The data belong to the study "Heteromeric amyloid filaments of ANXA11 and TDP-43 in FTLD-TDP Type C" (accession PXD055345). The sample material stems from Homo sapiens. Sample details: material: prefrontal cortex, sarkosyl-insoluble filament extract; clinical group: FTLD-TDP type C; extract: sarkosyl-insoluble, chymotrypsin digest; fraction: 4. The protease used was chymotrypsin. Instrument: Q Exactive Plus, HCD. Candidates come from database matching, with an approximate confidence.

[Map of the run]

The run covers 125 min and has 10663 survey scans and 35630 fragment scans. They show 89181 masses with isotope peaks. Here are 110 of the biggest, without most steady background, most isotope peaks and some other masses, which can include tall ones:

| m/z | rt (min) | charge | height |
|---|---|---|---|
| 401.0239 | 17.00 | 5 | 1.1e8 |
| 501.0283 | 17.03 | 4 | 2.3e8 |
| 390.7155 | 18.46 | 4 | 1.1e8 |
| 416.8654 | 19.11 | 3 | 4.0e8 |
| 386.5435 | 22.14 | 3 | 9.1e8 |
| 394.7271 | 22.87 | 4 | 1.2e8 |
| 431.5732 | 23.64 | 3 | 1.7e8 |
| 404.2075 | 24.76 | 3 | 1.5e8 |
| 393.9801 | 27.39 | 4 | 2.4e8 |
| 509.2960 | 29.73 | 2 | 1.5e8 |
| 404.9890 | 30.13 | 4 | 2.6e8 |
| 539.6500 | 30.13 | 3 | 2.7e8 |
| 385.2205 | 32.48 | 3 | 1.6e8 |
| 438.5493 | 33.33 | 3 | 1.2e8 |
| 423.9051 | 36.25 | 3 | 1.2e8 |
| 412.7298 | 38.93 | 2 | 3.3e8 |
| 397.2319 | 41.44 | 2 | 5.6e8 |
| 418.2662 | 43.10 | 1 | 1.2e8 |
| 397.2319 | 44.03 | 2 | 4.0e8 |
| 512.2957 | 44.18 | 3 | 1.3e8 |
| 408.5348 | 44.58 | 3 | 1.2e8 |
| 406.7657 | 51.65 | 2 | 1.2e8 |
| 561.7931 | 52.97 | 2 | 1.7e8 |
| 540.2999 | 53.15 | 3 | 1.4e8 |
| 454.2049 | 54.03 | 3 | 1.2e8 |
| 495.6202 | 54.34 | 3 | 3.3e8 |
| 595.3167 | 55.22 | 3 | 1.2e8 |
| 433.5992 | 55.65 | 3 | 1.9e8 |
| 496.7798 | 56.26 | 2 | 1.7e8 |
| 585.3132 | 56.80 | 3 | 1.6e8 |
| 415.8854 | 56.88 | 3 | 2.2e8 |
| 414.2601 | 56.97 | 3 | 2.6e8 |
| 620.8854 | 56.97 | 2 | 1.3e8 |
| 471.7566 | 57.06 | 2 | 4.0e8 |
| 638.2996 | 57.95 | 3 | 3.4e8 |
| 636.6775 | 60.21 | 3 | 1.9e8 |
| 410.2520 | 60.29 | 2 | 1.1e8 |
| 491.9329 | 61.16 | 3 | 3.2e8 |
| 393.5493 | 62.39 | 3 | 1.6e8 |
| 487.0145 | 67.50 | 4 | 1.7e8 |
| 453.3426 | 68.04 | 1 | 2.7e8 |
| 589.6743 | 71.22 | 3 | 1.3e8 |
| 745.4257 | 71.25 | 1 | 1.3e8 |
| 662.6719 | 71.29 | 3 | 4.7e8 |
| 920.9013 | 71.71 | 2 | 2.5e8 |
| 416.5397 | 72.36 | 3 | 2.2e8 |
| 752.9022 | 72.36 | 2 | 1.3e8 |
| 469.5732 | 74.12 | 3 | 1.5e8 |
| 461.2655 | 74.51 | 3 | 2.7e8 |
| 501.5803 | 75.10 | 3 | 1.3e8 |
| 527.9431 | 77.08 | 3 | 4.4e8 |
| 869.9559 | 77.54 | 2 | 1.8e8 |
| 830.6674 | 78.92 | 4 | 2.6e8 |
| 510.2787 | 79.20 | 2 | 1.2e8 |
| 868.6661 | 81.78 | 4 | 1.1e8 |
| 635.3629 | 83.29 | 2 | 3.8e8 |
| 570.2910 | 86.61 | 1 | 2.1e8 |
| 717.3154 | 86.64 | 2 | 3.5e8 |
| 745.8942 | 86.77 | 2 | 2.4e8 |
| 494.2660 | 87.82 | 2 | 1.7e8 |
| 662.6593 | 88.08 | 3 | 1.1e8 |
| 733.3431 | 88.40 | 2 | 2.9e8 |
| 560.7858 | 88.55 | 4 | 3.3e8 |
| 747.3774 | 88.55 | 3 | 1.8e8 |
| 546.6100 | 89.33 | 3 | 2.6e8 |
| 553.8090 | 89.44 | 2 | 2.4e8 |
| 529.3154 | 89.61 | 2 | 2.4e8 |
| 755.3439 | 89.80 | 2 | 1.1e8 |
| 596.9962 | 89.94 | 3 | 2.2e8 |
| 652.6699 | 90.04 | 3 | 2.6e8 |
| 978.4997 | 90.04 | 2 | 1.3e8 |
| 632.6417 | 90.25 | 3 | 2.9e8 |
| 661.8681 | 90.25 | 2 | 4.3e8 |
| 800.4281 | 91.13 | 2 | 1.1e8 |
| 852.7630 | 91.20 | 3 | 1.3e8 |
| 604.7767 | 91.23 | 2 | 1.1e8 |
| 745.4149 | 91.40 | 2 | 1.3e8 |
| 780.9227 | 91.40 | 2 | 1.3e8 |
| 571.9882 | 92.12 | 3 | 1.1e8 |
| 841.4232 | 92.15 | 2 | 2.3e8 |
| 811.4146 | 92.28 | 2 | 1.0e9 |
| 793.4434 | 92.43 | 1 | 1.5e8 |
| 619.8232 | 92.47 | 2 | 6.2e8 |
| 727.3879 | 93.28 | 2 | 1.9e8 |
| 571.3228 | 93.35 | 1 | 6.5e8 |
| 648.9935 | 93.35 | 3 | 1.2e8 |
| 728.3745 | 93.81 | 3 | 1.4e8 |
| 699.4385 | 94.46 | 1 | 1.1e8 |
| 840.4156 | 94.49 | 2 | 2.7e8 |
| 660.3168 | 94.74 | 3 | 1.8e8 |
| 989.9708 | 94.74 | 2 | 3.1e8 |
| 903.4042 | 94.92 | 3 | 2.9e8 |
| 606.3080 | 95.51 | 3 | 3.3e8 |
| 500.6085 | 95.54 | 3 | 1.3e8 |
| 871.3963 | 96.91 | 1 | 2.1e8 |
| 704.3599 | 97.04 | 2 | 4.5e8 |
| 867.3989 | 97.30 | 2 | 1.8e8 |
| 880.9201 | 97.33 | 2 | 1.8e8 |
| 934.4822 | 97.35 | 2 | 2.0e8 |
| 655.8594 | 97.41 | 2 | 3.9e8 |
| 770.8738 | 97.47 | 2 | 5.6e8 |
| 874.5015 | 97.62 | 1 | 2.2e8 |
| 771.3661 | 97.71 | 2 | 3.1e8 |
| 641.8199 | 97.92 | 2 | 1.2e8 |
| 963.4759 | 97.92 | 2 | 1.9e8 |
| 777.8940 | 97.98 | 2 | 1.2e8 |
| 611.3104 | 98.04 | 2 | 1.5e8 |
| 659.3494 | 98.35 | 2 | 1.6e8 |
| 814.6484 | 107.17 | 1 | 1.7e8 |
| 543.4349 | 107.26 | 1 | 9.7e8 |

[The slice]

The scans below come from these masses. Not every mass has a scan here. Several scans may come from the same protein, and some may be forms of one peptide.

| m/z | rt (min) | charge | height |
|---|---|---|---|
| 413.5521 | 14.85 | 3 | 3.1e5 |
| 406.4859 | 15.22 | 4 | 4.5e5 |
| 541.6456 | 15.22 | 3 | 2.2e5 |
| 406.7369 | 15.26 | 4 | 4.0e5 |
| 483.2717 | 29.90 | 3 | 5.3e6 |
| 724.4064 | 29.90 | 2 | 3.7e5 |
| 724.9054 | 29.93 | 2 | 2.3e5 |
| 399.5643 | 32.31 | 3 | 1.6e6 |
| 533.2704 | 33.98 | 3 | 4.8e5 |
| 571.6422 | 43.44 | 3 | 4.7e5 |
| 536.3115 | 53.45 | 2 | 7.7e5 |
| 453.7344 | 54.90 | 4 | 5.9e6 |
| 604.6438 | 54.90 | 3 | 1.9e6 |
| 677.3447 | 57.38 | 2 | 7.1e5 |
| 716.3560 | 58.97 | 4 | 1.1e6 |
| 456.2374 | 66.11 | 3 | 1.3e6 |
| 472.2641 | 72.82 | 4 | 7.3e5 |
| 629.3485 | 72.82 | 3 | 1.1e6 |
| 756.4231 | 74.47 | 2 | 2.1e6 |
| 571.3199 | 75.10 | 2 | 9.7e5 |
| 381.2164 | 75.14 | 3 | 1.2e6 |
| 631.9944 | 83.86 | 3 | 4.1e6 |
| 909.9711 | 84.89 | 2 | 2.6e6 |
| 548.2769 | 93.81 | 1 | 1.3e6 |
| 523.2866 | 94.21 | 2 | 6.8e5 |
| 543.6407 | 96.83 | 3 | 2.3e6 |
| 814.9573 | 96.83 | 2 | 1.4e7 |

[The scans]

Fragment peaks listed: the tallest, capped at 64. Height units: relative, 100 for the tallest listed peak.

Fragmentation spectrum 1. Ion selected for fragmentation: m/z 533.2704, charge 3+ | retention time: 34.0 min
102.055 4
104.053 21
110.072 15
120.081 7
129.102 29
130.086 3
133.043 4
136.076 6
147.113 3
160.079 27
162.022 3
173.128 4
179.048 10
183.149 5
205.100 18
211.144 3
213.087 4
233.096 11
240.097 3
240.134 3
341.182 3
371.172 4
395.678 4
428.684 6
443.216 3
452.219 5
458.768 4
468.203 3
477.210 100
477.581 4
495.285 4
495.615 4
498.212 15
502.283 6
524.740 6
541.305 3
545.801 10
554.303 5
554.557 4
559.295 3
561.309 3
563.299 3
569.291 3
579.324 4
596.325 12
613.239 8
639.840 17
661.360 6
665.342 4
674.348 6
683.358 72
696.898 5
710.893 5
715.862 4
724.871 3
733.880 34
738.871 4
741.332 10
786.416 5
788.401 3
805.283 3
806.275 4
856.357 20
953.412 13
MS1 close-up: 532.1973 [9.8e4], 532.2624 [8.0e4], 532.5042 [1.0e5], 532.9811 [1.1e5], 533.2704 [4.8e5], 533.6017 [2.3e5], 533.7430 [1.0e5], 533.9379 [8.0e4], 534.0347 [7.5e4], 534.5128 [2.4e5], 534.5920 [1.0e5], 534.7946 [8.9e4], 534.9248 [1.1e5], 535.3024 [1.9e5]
Candidates, best first: {"MTSSTSSIGGISSRAR": "90%"}
Assigned peaks: 104.053 (imm. M), 205.100 (a2), 233.096 (b2), 458.768 (y9++), 502.283 (y10++), 545.801 (y11++), 559.295 (y5-NH3), 596.325 (y12++), 639.840 (y13++), 674.348 (y14-H2O++), 683.358 (y14++), 724.871 (y15-H2O++), 733.880 (y15++), 786.416 (y8-NH3)

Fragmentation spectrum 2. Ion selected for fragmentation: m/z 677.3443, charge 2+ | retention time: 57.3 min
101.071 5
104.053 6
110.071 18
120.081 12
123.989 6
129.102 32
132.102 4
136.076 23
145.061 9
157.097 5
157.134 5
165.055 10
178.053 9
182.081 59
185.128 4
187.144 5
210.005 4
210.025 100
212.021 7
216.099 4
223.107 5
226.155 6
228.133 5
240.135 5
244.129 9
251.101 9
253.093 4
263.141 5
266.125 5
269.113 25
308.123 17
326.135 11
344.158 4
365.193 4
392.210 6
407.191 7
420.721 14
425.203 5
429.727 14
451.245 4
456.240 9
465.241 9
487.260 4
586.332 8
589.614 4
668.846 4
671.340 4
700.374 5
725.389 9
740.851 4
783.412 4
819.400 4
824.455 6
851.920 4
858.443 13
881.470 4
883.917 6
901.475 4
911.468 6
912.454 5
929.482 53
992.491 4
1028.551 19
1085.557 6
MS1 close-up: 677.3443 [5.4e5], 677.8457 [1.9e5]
Candidates, best first: {"FGPKGVNTGAVGSY": "99%"}
Assigned peaks: 120.081 (imm. F), 129.102 (int GV-CO), 136.076 (imm. Y), 145.061 (int GS), 157.097 (int GV), 182.081 (y1), 216.099 (int NT), 226.155 (int PK), 228.133 (int GAV), 244.129 (int VGS), 251.101 (y2-H2O), 269.113 (y2), 308.123 (y3-H2O), 326.135 (y3), 344.158 (int NTGA), 392.210 (b8-H2O++), 407.191 (y4-H2O), 420.721 (b9-H2O++), 425.203 (y4), 429.727 (b9++), 456.240 (b10-H2O++), 465.241 (b10++), 487.260 (b5), 586.332 (b6), 700.374 (b7), 783.412 (b8-H2O), 858.443 (b9), 911.468 (b10-H2O), 912.454 (b10-NH3), 929.482 (b10), 1028.551 (b11), 1085.557 (b12)

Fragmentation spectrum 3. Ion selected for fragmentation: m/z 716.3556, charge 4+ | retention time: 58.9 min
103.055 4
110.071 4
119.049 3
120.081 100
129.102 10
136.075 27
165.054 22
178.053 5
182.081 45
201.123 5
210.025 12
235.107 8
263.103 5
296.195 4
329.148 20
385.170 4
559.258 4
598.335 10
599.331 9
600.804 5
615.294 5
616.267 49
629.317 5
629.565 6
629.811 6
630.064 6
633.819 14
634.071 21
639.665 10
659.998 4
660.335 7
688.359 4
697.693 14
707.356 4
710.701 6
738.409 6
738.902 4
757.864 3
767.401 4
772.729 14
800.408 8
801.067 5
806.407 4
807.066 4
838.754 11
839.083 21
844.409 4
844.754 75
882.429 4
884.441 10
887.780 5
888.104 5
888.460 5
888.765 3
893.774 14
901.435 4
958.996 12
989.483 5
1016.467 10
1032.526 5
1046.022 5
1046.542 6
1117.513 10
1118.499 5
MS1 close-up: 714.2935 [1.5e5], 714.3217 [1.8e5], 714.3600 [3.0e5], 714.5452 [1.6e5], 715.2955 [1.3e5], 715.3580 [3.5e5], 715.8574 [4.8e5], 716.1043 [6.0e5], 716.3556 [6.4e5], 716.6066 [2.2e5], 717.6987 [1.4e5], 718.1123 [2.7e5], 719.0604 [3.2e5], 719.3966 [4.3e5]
Candidates, best first: {"QSREDPNQRSSTKVVQHLGPATDFY picked at isotope +2": "90%"}
Assigned peaks: 110.071 (imm. H), 120.081 (imm. F), 136.075 (imm. Y), 182.081 (y1), 235.107 (int DF-CO), 263.103 (int DF), 329.148 (y2), 385.170 (int PATD), 615.294 (y11-H2O++), 616.267 (b5), 659.998 (b17+++), 660.335 (b17+++ iso1), 697.693 (b18+++), 757.864 (b13++), 772.729 (b21+++), 806.407 (b22+++), 844.754 (b23+++), 893.774 (b24+++)

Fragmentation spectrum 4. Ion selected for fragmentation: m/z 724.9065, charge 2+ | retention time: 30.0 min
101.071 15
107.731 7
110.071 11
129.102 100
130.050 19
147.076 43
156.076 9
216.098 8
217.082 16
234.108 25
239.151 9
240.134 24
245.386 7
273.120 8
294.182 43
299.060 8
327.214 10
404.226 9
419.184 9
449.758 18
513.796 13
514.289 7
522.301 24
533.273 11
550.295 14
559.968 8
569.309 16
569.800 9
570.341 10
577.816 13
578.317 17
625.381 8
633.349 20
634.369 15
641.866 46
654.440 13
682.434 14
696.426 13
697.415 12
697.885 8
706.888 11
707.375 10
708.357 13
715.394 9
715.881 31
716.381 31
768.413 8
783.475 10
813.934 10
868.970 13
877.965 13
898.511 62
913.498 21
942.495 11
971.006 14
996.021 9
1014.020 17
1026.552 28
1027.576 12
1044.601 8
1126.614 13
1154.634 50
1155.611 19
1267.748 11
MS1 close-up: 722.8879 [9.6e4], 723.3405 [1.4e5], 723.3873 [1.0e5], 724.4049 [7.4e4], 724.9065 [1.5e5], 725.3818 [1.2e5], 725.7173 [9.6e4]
Candidates, best first: {"GLRKNITDQQKF picked at isotope +1": "99%"}
Assigned peaks: 101.071 (imm. Q), 294.182 (y2), 327.214 (b3), 404.226 (y3-H2O), 449.758 (b8++), 513.796 (b9++), 533.273 (y4-NH3), 550.295 (y4), 569.309 (b10-NH3++), 577.816 (b10++), 578.317 (b10++ iso1), 633.349 (b11-NH3++), 641.866 (b11++), 654.440 (a6), 682.434 (b6), 715.394 (precursor-H2O++), 715.881 (precursor-NH3++), 716.381 (precursor-NH3++ iso1), 783.475 (b7), 898.511 (b8), 1154.634 (b10)

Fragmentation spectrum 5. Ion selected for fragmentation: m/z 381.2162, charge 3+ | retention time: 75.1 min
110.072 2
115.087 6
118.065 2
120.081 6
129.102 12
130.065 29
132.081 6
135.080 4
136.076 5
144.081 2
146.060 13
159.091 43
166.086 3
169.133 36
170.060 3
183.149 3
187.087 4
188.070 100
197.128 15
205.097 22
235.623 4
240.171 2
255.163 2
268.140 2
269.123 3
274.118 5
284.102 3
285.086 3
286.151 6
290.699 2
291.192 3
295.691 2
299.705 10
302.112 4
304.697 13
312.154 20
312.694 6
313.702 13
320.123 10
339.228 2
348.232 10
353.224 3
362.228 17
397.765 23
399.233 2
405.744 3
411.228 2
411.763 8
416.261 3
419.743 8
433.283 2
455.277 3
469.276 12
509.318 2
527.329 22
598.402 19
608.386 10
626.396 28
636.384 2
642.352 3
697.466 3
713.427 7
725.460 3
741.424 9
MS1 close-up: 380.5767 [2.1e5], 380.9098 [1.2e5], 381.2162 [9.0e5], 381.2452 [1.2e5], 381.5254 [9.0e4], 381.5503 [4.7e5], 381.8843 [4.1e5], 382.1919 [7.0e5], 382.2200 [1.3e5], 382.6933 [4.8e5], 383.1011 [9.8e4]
Candidates, best first: {"ERIKVPVDW": "99%"}
Assigned peaks: 159.091 (imm. W), 187.087 (y1-H2O), 205.097 (y1), 255.163 (b4-H2O++), 268.140 (b2-H2O), 269.123 (b2-NH3), 286.151 (b2), 302.112 (y2-H2O), 304.697 (b5-H2O++), 312.154 (int PVD), 313.702 (b5++), 320.123 (y2), 353.224 (b6-H2O++), 362.228 (b6++), 399.233 (b3), 411.763 (b7++), 419.743 (y7-H2O++), 469.276 (b8++), 509.318 (b4-H2O), 527.329 (b4), 598.402 (a5), 608.386 (b5-H2O), 626.396 (b5)

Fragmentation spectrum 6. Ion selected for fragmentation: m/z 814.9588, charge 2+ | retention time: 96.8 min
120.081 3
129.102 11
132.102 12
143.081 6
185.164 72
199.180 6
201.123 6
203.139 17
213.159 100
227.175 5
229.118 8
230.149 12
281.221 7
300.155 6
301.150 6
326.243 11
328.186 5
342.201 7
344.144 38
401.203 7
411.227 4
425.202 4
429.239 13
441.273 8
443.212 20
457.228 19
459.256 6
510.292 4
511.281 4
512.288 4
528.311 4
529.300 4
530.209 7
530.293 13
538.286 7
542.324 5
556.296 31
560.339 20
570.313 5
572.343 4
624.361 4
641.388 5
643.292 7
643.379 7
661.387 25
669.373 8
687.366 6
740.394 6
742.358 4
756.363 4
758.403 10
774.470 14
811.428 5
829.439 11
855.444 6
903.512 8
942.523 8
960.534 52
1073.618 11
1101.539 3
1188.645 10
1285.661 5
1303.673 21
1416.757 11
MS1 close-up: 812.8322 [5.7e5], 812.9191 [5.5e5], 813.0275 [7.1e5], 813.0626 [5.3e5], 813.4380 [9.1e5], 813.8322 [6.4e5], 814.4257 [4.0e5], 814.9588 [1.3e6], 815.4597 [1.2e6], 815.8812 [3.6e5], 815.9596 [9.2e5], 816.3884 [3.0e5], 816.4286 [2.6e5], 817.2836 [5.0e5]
Candidates, best first: {"VLIDDIGEITKGTAAL": "99%"}
Assigned peaks: 132.102 (y1), 143.081 (int AA), 185.164 (a2), 199.180 (int LI-CO), 201.123 (int ID-CO), 203.139 (y2), 213.159 (b2), 227.175 (int LI), 229.118 (int ID), 230.149 (int TK), 300.155 (int IGE), 301.150 (int GTAA), 326.243 (b3), 342.201 (int LID), 344.144 (int IDD), 401.203 (int GEIT), 441.273 (b4), 457.228 (int LIDD), 528.311 (y11-H2O++), 538.286 (b5-H2O), 542.324 (y6-H2O), 556.296 (b5), 560.339 (y6), 643.379 (y7-H2O), 661.387 (y7), 774.470 (y8), 855.444 (b8), 903.512 (y9), 942.523 (y10-H2O), 960.534 (y10), 1073.618 (y11), 1188.645 (y12), 1285.661 (y13-H2O), 1303.673 (y13), 1416.757 (y14)

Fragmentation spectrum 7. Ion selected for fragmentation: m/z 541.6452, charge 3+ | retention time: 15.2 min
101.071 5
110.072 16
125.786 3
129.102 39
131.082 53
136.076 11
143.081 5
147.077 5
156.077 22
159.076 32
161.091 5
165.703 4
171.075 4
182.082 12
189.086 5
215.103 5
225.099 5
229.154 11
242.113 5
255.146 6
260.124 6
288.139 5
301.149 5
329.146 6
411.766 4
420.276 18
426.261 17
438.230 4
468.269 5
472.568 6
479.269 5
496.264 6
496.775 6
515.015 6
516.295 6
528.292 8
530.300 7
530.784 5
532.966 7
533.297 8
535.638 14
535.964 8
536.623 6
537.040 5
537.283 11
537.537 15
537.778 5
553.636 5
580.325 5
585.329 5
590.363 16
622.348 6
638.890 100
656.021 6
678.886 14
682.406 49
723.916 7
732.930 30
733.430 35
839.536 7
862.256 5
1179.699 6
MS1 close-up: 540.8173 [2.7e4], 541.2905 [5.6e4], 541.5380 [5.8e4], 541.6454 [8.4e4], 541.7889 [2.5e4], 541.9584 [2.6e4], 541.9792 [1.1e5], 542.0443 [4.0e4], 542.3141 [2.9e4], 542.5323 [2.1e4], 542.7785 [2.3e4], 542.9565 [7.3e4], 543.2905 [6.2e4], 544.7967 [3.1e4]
Candidates, best first: {"SATSPPKDKKRPTPL": "90%"}
Assigned peaks: 131.082 (a2), 159.076 (b2), 161.091 (int TS-CO), 171.075 (int TS-H2O), 189.086 (int TS), 229.154 (y2), 242.113 (b3-H2O), 260.124 (b3), 329.146 (b4-H2O), 411.766 (y7-NH3++), 420.276 (y7++), 535.638 (precursor-H2O+++), 535.964 (precursor-NH3+++), 590.363 (y10++), 638.890 (y11++), 682.406 (y12++), 723.916 (y13-H2O++), 732.930 (y13++), 733.430 (y13++ iso1), 839.536 (y7)

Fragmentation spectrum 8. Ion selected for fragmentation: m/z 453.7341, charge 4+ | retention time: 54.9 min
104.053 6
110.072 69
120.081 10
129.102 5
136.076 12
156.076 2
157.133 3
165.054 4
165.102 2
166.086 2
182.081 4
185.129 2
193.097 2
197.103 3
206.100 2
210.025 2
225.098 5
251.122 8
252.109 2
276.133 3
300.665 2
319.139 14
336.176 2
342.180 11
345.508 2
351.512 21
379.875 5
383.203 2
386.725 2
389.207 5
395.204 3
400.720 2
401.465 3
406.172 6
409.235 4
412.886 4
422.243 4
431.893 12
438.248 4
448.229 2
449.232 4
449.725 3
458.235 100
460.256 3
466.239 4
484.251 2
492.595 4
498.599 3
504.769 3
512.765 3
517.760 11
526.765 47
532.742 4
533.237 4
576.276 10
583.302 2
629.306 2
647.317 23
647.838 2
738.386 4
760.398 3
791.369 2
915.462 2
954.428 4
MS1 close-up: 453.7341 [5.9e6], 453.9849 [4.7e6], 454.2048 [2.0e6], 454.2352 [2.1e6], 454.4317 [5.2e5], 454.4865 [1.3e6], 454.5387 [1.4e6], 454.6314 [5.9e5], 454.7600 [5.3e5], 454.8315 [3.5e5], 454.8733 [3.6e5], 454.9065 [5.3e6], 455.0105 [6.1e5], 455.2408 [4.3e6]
Candidates, best first: {"RRGTESLDHLAGLSHY": "99%"}
Assigned peaks: 110.072 (imm. H), 136.076 (imm. Y), 157.133 (int LA-CO), 182.081 (y1), 185.129 (int LA), 197.103 (int SH-CO), 225.098 (int SH), 300.665 (b5++), 319.139 (y2), 351.512 (b9+++), 389.207 (b10+++), 395.204 (int GLSH), 400.720 (b7++), 406.172 (y3), 412.886 (b11+++), 431.893 (b12+++), 449.232 (y8++), 449.725 (b8-NH3++), 458.235 (b8++), 498.599 (b14+++), 517.760 (b9-H2O++), 526.765 (b9++), 576.276 (y5), 583.302 (b10++), 629.306 (y6-H2O), 647.317 (y6), 738.386 (b14-H2O++), 760.398 (y7), 915.462 (b8)

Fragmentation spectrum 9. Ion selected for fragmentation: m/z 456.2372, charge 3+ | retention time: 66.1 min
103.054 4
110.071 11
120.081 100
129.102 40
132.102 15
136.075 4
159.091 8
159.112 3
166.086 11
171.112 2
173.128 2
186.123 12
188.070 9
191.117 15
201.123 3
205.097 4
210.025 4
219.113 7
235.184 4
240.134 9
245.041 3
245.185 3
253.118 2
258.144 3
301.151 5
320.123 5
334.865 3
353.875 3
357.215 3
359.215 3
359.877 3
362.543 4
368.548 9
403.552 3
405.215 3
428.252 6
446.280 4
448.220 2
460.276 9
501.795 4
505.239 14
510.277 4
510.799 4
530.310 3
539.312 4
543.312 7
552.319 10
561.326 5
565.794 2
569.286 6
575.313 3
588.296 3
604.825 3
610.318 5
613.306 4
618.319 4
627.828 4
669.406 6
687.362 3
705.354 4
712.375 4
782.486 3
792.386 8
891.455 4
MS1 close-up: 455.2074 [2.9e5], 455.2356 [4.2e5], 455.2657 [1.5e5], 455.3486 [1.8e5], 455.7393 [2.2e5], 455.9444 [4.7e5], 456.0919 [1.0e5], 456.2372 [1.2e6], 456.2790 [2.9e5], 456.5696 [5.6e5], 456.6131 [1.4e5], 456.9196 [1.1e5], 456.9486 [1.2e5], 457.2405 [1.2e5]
Candidates, best first: {"FAEKVSSLGKDW": "99%"}
Assigned peaks: 120.081 (imm. F), 159.091 (imm. W), 171.112 (int LG), 173.128 (int SL-CO), 186.123 (int GK), 191.117 (a2), 201.123 (int SL), 205.097 (y1), 219.113 (b2), 240.134 (int EK-H2O), 258.144 (int EK), 301.151 (y5-NH3++), 320.123 (y2), 357.215 (int EKV), 428.252 (int AEKV), 448.220 (y3), 505.239 (y4), 510.277 (y9++), 565.794 (y10-H2O++), 575.313 (b5), 610.318 (y11++), 618.319 (y5), 705.354 (y6), 792.386 (y7), 891.455 (y8)

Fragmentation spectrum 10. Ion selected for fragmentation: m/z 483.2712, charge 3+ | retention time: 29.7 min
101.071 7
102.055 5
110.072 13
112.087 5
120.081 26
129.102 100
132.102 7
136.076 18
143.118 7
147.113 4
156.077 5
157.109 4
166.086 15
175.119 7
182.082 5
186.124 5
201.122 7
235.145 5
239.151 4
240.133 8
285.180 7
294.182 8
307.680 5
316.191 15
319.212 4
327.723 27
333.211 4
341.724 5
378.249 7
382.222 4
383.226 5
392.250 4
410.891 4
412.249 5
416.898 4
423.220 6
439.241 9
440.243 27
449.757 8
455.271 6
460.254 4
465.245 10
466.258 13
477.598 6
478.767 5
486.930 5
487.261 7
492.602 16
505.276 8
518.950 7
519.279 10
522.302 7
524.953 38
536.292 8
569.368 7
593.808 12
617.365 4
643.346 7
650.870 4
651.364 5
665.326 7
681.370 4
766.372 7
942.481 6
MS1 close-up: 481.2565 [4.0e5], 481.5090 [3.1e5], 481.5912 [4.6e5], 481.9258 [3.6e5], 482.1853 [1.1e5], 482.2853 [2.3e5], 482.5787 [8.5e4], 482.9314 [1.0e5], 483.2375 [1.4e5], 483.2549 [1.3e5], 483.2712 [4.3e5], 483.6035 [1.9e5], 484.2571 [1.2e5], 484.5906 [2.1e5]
Candidates, best first: {"GLRKNITDQQKF": "99%"}
Assigned peaks: 101.071 (imm. Q), 112.087 (imm. R-NH3), 120.081 (imm. F), 143.118 (a2), 166.086 (y1), 285.180 (b5++), 294.182 (y2), 333.211 (b6-NH3++), 341.724 (b6++), 392.250 (b7++), 449.757 (b8++), 477.598 (precursor-NH3+++), 505.276 (b9-NH3++), 665.326 (y5), 766.372 (y6)

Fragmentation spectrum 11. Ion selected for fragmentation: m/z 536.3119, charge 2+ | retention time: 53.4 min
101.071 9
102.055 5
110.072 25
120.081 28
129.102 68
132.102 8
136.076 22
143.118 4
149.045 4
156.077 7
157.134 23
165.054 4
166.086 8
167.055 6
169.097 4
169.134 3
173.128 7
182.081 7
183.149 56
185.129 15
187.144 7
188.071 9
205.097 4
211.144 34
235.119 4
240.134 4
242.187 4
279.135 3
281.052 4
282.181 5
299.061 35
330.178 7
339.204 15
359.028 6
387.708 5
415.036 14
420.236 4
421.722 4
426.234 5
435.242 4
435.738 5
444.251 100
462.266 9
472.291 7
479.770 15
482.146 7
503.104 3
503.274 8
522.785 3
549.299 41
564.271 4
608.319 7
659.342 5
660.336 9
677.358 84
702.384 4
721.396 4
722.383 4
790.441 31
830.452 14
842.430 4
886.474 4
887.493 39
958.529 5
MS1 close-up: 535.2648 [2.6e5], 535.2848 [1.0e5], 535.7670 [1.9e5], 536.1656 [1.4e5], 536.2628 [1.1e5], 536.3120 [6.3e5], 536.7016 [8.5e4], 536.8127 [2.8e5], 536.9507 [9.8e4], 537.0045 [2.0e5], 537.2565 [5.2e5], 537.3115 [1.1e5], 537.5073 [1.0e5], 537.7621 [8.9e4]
Candidates, best first: {"LAPLQSSSRL": "99%"}
Assigned peaks: 101.071 (imm. Q), 132.102 (y1), 157.134 (a2), 169.097 (int AP), 183.149 (int PL-CO), 185.129 (b2), 211.144 (int PL), 282.181 (b3), 330.178 (y6-H2O++), 339.204 (int PLQ), 426.234 (int PLQS), 435.242 (y8-H2O++), 435.738 (y8-NH3++), 444.251 (y8++), 462.266 (y4), 479.770 (y9++), 549.299 (y5), 659.342 (y6-H2O), 660.336 (y6-NH3), 677.358 (y6), 790.441 (y7), 887.493 (y8), 958.529 (y9)

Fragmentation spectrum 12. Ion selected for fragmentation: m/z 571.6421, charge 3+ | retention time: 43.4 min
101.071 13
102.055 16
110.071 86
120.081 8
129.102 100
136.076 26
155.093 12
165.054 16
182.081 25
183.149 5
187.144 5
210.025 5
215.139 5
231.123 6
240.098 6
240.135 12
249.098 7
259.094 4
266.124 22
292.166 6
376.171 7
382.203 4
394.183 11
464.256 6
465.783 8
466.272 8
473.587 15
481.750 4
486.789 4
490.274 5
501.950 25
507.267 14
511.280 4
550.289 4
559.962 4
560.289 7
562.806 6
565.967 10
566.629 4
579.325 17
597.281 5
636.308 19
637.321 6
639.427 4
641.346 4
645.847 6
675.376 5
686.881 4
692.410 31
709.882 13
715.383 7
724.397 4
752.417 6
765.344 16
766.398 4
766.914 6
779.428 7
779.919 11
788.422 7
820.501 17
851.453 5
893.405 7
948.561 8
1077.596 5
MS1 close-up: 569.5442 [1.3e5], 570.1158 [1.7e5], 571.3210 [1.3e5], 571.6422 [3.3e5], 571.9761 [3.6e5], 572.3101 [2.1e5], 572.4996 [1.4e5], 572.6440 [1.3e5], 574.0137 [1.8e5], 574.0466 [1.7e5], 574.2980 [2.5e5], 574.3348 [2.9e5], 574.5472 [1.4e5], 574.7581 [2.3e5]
Candidates, best first: {"HQQLEEQKIRQIY": "99%"}
Assigned peaks: 101.071 (imm. Q), 102.055 (imm. E), 110.071 (imm. H), 136.076 (imm. Y), 182.081 (y1), 249.098 (b2-NH3), 259.094 (int EE), 266.124 (b2), 376.171 (b3-H2O), 394.183 (b3), 466.272 (y7-NH3++), 507.267 (b4), 565.967 (precursor-NH3+++), 579.325 (y4), 636.308 (b5), 645.847 (b10++), 675.376 (y5-NH3), 692.410 (y5), 709.882 (b11++), 715.383 (y11-H2O++), 724.397 (y11++), 765.344 (b6), 779.428 (y12-H2O++), 779.919 (y12-NH3++), 788.422 (y12++), 820.501 (y6), 893.405 (b7), 948.561 (y7), 1077.596 (y8)

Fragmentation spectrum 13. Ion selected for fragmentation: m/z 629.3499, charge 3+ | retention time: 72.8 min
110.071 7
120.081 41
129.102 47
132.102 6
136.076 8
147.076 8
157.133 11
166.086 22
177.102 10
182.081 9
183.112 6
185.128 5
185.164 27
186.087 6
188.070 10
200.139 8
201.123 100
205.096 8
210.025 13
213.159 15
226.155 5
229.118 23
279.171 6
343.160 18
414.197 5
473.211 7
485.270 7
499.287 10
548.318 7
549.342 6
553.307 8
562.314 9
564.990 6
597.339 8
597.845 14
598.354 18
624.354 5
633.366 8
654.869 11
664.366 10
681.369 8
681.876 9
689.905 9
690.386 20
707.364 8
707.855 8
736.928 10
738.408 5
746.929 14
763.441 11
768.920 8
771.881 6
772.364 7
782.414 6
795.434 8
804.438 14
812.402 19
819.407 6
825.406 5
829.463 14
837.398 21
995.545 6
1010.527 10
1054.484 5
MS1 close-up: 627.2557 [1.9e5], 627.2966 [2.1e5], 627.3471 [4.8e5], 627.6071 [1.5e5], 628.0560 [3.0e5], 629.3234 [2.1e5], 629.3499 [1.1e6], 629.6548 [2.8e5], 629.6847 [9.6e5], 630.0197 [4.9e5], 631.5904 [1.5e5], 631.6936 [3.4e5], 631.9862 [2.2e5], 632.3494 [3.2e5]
Candidates, best first: {"DINAGPKEGKIVDAKAIF": "99%"}
Assigned peaks: 120.081 (imm. F), 157.133 (int AI-CO), 166.086 (y1), 185.128 (int AI), 185.164 (int IV-CO), 186.087 (int NA), 200.139 (int AK), 201.123 (a2), 213.159 (int IV), 226.155 (int PK), 229.118 (b2), 279.171 (y2), 343.160 (b3), 414.197 (b4), 549.342 (y5), 553.307 (b11-H2O++), 562.314 (b11++), 664.366 (y6), 736.928 (y14++), 763.441 (y7), 768.920 (b15++), 795.434 (b16-H2O++), 804.438 (b16++), 825.406 (b8), 829.463 (y16++), 1010.527 (b10)

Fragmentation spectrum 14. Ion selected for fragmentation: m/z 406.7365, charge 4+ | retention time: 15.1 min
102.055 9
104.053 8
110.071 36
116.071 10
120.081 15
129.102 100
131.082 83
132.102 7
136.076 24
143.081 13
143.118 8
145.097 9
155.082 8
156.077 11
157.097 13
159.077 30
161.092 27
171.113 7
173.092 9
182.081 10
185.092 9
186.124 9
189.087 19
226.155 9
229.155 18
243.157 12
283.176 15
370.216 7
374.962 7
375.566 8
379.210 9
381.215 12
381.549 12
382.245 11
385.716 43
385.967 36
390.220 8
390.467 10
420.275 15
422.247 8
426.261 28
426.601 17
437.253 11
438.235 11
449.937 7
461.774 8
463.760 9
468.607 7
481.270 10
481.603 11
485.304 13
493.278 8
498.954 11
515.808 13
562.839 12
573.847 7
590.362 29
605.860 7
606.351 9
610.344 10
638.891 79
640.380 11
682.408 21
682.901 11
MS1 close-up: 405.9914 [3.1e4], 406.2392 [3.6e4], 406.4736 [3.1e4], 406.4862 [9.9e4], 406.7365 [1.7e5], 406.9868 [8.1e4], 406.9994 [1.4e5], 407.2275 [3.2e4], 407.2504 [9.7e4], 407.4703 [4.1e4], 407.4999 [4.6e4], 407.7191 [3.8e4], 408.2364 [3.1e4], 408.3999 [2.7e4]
Candidates, best first: {"SATSPPKDKKRPTPL picked at isotope +1": "99%"}
Assigned peaks: 131.082 (a2), 132.102 (y1), 159.077 (b2), 229.155 (y2), 283.176 (y5-H2O++), 420.275 (y7++), 426.261 (y11+++), 438.235 (int PPKD), 590.362 (y10++), 638.891 (y11++), 682.408 (y12++)

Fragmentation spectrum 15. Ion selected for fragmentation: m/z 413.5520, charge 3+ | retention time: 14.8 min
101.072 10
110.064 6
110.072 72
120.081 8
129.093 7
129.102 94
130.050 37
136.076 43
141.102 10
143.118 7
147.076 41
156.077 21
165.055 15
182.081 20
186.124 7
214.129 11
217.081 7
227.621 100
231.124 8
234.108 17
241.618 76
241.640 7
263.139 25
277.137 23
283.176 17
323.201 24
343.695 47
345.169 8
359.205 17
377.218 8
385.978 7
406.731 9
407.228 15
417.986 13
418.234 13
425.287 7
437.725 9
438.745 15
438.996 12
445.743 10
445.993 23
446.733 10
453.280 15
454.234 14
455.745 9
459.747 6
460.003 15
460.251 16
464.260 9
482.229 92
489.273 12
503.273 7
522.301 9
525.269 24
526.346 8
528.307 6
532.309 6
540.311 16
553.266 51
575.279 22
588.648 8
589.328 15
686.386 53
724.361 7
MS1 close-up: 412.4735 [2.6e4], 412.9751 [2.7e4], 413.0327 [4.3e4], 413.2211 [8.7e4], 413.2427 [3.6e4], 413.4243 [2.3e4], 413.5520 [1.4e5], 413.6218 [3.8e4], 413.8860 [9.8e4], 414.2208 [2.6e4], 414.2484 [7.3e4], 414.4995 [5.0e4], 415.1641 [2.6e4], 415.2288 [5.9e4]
Candidates, best first: unidentified

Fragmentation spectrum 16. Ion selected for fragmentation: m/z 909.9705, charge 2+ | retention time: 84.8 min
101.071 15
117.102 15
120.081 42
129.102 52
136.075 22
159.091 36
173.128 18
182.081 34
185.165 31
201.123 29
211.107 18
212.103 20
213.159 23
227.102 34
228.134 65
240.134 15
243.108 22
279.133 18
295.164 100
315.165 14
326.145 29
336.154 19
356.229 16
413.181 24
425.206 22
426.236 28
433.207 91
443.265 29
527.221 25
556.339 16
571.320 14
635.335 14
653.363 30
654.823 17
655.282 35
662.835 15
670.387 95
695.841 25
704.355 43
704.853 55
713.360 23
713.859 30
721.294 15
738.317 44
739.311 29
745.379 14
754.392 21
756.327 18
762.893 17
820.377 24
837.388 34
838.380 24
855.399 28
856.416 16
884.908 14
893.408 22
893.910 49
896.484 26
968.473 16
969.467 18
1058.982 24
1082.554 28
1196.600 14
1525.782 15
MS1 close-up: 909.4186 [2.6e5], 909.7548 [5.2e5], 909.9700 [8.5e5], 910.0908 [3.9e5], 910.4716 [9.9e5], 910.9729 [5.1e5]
Candidates, best first: {"VQKSLNPEWNQTVIY": "99%"}
Assigned peaks: 101.071 (imm. Q), 136.075 (imm. Y), 159.091 (imm. W), 182.081 (y1), 211.107 (b2-NH3), 228.134 (b2), 295.164 (y2), 315.165 (int SLN), 356.229 (b3), 413.181 (int PEW), 426.236 (b4-NH3), 443.265 (b4), 527.221 (int NPEW), 556.339 (b5), 653.363 (b6-NH3), 655.282 (int PEWNQ), 662.835 (b11++), 670.387 (b6), 704.355 (b12-H2O++), 704.853 (b12-H2O++ iso1), 713.360 (b12++), 713.859 (b12++ iso1), 756.327 (int PEWNQT), 762.893 (b13++), 896.484 (b8), 1082.554 (b9), 1196.600 (b10)

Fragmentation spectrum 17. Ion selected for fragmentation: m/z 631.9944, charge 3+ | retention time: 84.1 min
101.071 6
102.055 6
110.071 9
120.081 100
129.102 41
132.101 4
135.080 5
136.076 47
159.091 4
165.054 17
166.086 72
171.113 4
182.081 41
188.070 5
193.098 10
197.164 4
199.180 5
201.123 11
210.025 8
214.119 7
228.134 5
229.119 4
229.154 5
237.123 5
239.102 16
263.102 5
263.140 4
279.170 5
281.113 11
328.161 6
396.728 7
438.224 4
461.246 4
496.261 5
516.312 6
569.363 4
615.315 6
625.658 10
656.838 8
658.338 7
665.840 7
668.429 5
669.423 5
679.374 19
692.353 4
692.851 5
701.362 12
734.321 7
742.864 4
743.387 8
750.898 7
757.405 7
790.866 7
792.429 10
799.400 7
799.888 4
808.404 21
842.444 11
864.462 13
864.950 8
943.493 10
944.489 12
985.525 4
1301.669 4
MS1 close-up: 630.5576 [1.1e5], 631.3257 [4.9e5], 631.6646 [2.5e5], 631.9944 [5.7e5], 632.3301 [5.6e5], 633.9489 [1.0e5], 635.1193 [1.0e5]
Candidates, best first: {"KKLALDC[Carbamidomethyl]SGQQTAVDLF": "99%"}
Assigned peaks: 101.071 (imm. Q), 120.081 (imm. F), 129.102 (b2++), 166.086 (y1), 171.113 (int AV), 201.123 (int LD-CO), 229.119 (int LD), 279.170 (y2), 615.315 (b11++), 656.838 (b12-H2O++), 665.840 (b12++), 669.423 (b6), 692.353 (b13-H2O++), 692.851 (b13-NH3++), 701.362 (b13++), 750.898 (b14++), 799.400 (b15-H2O++), 799.888 (b15-NH3++), 808.404 (b15++), 864.950 (b16++)

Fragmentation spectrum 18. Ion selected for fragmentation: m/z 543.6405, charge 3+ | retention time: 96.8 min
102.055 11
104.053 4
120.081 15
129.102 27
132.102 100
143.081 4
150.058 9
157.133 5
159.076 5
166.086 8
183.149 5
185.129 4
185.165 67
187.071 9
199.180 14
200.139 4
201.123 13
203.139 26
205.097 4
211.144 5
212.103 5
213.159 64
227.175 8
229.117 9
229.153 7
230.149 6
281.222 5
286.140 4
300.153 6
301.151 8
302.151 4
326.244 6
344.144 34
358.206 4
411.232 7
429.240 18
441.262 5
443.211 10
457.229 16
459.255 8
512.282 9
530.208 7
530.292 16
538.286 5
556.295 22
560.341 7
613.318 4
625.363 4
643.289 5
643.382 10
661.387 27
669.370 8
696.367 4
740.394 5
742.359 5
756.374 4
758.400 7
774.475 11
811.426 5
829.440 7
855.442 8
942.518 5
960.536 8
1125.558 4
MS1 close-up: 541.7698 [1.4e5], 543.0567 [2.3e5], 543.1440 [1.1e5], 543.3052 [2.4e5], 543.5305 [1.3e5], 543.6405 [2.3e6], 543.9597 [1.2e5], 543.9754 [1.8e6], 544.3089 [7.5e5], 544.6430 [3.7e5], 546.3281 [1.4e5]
Same neutral mass as scan 6, in a different charge state and at about the same time. Recurring here: scan 6's b5, b8, y1, y2, y6, y7, y8 and y10.
Candidates, best first: {"VLIDDIGEITKGTAAL": "99%"}
Assigned peaks: 102.055 (imm. E), 132.102 (y1), 143.081 (int AA), 159.076 (int GT), 185.129 (y2-H2O), 185.165 (a2), 187.071 (int GE), 199.180 (int LI-CO), 201.123 (int ID-CO), 203.139 (y2), 213.159 (b2), 227.175 (int LI), 229.117 (int ID), 230.149 (int TK), 286.140 (int DIG), 300.153 (int IGE), 301.151 (int GTAA), 326.244 (b3), 344.144 (int IDD), 358.206 (int KGTA), 441.262 (b4), 457.229 (int LIDD), 538.286 (b5-H2O), 556.295 (b5), 560.341 (y6), 643.382 (y7-H2O), 661.387 (y7), 669.370 (b6), 740.394 (b15-H2O++), 774.475 (y8), 855.442 (b8), 942.518 (y10-H2O), 960.536 (y10)

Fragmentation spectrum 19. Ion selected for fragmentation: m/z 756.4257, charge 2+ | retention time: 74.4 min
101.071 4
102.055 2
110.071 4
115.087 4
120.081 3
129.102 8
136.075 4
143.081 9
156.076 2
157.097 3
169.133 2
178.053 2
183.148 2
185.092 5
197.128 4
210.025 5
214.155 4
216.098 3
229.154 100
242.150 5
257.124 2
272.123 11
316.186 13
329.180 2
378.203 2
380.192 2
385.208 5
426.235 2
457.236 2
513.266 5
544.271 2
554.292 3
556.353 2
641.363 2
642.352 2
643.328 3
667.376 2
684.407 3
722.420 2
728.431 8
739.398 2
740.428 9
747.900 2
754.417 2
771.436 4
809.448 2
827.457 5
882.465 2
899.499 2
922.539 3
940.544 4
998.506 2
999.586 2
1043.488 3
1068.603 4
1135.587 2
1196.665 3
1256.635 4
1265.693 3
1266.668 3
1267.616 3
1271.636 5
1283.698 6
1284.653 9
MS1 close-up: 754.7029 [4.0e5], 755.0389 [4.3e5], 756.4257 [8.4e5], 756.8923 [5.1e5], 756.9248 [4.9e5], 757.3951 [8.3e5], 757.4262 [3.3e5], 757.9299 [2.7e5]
Candidates, best first: {"AAELQKVSLQQSPL": "99%"}
Assigned peaks: 101.071 (imm. Q), 102.055 (imm. E), 115.087 (a2), 143.081 (b2), 157.097 (int SP-CO), 185.092 (int SP), 214.155 (int LQ-CO), 216.098 (int QS), 229.154 (y2), 242.150 (int LQ), 257.124 (int QQ), 272.123 (b3), 316.186 (y3), 329.180 (int SLQ), 385.208 (b4), 426.235 (y4-H2O), 457.236 (int SLQQ), 513.266 (b5), 554.292 (y5-H2O), 641.363 (b6), 642.352 (b12++), 667.376 (y6-H2O), 722.420 (b7-H2O), 740.428 (b7), 754.417 (y7-H2O), 809.448 (b8-H2O), 827.457 (b8), 922.539 (b9-H2O), 940.544 (b9), 999.586 (y9), 1068.603 (b10), 1196.665 (b11), 1265.693 (b12-H2O), 1266.668 (b12-NH3), 1283.698 (b12)

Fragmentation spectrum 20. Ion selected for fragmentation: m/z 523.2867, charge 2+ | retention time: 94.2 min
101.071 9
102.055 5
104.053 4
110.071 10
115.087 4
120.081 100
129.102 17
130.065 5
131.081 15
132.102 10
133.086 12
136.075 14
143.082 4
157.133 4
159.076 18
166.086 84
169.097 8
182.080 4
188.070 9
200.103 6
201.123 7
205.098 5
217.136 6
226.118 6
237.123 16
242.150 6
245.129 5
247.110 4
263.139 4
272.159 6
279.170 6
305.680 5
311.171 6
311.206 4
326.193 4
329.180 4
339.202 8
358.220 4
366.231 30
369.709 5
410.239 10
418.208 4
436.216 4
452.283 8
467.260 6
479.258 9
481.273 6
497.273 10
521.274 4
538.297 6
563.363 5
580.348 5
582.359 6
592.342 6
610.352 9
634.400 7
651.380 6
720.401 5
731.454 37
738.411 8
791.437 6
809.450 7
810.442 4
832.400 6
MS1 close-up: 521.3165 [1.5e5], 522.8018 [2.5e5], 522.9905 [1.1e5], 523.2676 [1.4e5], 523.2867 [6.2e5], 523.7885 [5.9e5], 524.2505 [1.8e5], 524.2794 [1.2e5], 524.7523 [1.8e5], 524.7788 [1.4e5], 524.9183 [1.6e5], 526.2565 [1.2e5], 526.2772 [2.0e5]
Candidates, best first: {"SALGPALQAAF": "99%"}
Assigned peaks: 101.071 (imm. Q), 115.087 (int AA-CO), 120.081 (imm. F), 131.081 (a2), 143.082 (int AA), 159.076 (b2), 166.086 (y1), 169.097 (int PA), 200.103 (int QA), 226.118 (int GPA), 237.123 (y2), 242.150 (int LQ), 272.159 (b3), 311.171 (b4-H2O), 329.180 (b4), 339.202 (int ALGP), 410.239 (int PALQ), 418.208 (y4-H2O), 436.216 (y4), 479.258 (b6-H2O), 481.273 (int PALQA), 497.273 (b6), 582.359 (a7), 592.342 (b7-H2O), 610.352 (b7), 720.401 (b8-H2O), 738.411 (b8), 791.437 (b9-H2O), 809.450 (b9)

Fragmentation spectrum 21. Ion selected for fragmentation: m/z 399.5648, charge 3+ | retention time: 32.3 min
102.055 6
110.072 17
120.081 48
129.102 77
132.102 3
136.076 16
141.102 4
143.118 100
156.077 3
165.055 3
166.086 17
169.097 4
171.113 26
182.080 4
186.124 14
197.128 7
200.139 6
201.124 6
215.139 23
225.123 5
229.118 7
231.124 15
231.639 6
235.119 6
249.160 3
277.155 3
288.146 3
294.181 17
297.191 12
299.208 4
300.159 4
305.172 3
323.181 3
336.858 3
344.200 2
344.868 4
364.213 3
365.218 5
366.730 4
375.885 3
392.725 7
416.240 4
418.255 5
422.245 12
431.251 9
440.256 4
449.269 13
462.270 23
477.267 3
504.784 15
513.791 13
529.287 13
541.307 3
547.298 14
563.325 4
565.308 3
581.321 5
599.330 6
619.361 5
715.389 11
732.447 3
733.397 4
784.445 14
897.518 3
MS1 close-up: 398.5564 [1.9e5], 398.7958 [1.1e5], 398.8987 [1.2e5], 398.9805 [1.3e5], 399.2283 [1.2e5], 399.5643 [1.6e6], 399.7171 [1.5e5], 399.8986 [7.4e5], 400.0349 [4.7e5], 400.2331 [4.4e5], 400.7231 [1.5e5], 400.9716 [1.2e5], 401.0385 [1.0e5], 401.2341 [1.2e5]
Candidates, best first: {"AVELGKHPAKF": "99%"}
Assigned peaks: 102.055 (imm. E), 110.072 (imm. H), 120.081 (imm. F), 141.102 (int PA-CO), 143.118 (a2), 166.086 (y1), 169.097 (int PA), 171.113 (b2), 186.124 (int GK), 200.139 (int AK), 201.124 (int VE-CO), 229.118 (int VE), 231.639 (y4++), 235.119 (int HP), 277.155 (y2-NH3), 294.181 (y2), 297.191 (int PAK), 299.208 (int LGK), 323.181 (int GKH), 364.213 (y6++), 365.218 (y3), 375.885 (y10+++), 392.725 (y7++), 449.269 (y8++), 462.270 (y4), 504.784 (y9-H2O++), 513.791 (y9++), 563.325 (y10++), 599.330 (y5), 784.445 (y7)

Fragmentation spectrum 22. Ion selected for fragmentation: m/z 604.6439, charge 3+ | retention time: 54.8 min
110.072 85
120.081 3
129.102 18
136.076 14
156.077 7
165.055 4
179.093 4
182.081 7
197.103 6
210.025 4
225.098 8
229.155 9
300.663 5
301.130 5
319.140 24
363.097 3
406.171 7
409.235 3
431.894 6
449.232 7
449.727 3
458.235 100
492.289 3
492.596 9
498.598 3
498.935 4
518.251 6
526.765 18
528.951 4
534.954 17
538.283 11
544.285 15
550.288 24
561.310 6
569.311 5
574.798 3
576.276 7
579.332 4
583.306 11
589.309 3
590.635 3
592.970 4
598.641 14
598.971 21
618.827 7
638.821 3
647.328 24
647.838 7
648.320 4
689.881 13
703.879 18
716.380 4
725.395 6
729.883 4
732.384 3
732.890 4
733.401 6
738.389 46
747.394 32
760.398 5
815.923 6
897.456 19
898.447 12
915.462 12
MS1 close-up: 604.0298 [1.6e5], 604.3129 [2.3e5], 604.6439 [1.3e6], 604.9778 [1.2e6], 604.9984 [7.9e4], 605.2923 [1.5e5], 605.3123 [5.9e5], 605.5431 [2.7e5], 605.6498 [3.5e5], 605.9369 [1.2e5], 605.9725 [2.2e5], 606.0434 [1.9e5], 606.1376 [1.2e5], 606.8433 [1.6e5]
The same neutral mass as scan 8, in a different charge state and at about the same time. The peaks in common include that scan's b9++, b10++, y1, y2, y3, y5, y7 and y8++.
Candidates, best first: {"RRGTESLDHLAGLSHY": "99%"}
Assigned peaks: 110.072 (imm. H), 136.076 (imm. Y), 182.081 (y1), 197.103 (int SH-CO), 225.098 (int SH), 300.663 (b5++), 301.130 (y2-H2O), 319.140 (y2), 406.171 (y3), 449.232 (y8++), 458.235 (b8++), 518.251 (b9-NH3++), 526.765 (b9++), 574.798 (b10-NH3++), 576.276 (y5), 583.306 (b10++), 598.641 (precursor-H2O+++), 598.971 (precursor-NH3+++), 618.827 (b11++), 638.821 (b12-NH3++), 703.879 (b13++), 738.389 (b14-H2O++), 747.394 (b14++), 760.398 (y7), 815.923 (b15++), 897.456 (y8), 915.462 (b8)

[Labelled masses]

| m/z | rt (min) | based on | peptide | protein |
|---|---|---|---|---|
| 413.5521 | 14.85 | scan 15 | unknown | - |
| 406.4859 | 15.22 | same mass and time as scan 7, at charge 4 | SATSPPKDKKRPTPL | PCLO |
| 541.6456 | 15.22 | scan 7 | SATSPPKDKKRPTPL | PCLO |
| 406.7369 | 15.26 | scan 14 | SATSPPKDKKRPTPL picked at isotope +1 | PCLO |
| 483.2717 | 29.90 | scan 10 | GLRKNITDQQKF | PCLO |
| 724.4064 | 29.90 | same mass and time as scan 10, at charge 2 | GLRKNITDQQKF | PCLO |
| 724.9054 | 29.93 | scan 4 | GLRKNITDQQKF picked at isotope +1 | PCLO |
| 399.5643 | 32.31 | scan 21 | AVELGKHPAKF | PLS3 |
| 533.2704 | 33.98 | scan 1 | MTSSTSSIGGISSRAR | PCLO |
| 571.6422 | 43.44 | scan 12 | HQQLEEQKIRQIY | PCLO |
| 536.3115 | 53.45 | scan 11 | LAPLQSSSRL | PCLO |
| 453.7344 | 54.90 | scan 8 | RRGTESLDHLAGLSHY | PCLO |
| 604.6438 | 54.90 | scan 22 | RRGTESLDHLAGLSHY | PCLO |
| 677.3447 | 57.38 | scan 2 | FGPKGVNTGAVGSY | CRIP2 |
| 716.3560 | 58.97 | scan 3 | QSREDPNQRSSTKVVQHLGPATDFY picked at isotope +2 | SEC24B |
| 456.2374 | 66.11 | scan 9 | FAEKVSSLGKDW | CRIP2 |
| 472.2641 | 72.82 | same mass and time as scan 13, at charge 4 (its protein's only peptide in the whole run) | DINAGPKEGKIVDAKAIF | RBBP7 (rests on one peptide) |
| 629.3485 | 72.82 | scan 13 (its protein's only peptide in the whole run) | DINAGPKEGKIVDAKAIF | RBBP7 (rests on one peptide) |
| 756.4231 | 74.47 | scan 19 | AAELQKVSLQQSPL | PCLO |
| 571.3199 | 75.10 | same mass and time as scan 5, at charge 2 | ERIKVPVDW | PLS3 |
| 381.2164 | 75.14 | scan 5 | ERIKVPVDW | PLS3 |
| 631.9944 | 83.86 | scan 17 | KKLALDC[Carbamidomethyl]SGQQTAVDLF | SEC24B |
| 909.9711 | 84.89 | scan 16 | VQKSLNPEWNQTVIY | PCLO |
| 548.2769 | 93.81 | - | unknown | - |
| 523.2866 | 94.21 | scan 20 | SALGPALQAAF | SEC24B (or a close relative) |
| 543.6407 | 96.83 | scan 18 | VLIDDIGEITKGTAAL | PCLO |
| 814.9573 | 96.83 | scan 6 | VLIDDIGEITKGTAAL | PCLO |

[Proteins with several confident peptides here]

- Scans 1, 4, 6, 7, 8, 10, 11, 12, 14, 16, 18, 19 and 22: 9 peptides of Protein piccolo (PCLO, Q9Y6V0). These scans cover residues 3304-3316, 3582-3596, 4047-4062, 4095-4104, 4133-4148, 4220-4235, 4244-4255, 4625-4638 and 4760-4774 of its 5142 residues.
- Scans 2 and 9: 2 peptides of Cysteine-rich protein 2 (CRIP2, P52943). These scans cover residues 14-25 and 183-196 of its 208 residues.
- Scans 3, 17 and 20: 3 peptides of Protein transport protein Sec24B (SEC24B, O95487). These scans cover residues 788-798 and 824-865 of its 1268 residues. 1 of the peptides could also come from a close relative.
- Scans 5 and 21: 2 peptides of Plastin-3 (PLS3, P13797). These scans cover residues 434-442 and 466-476 of its 630 residues.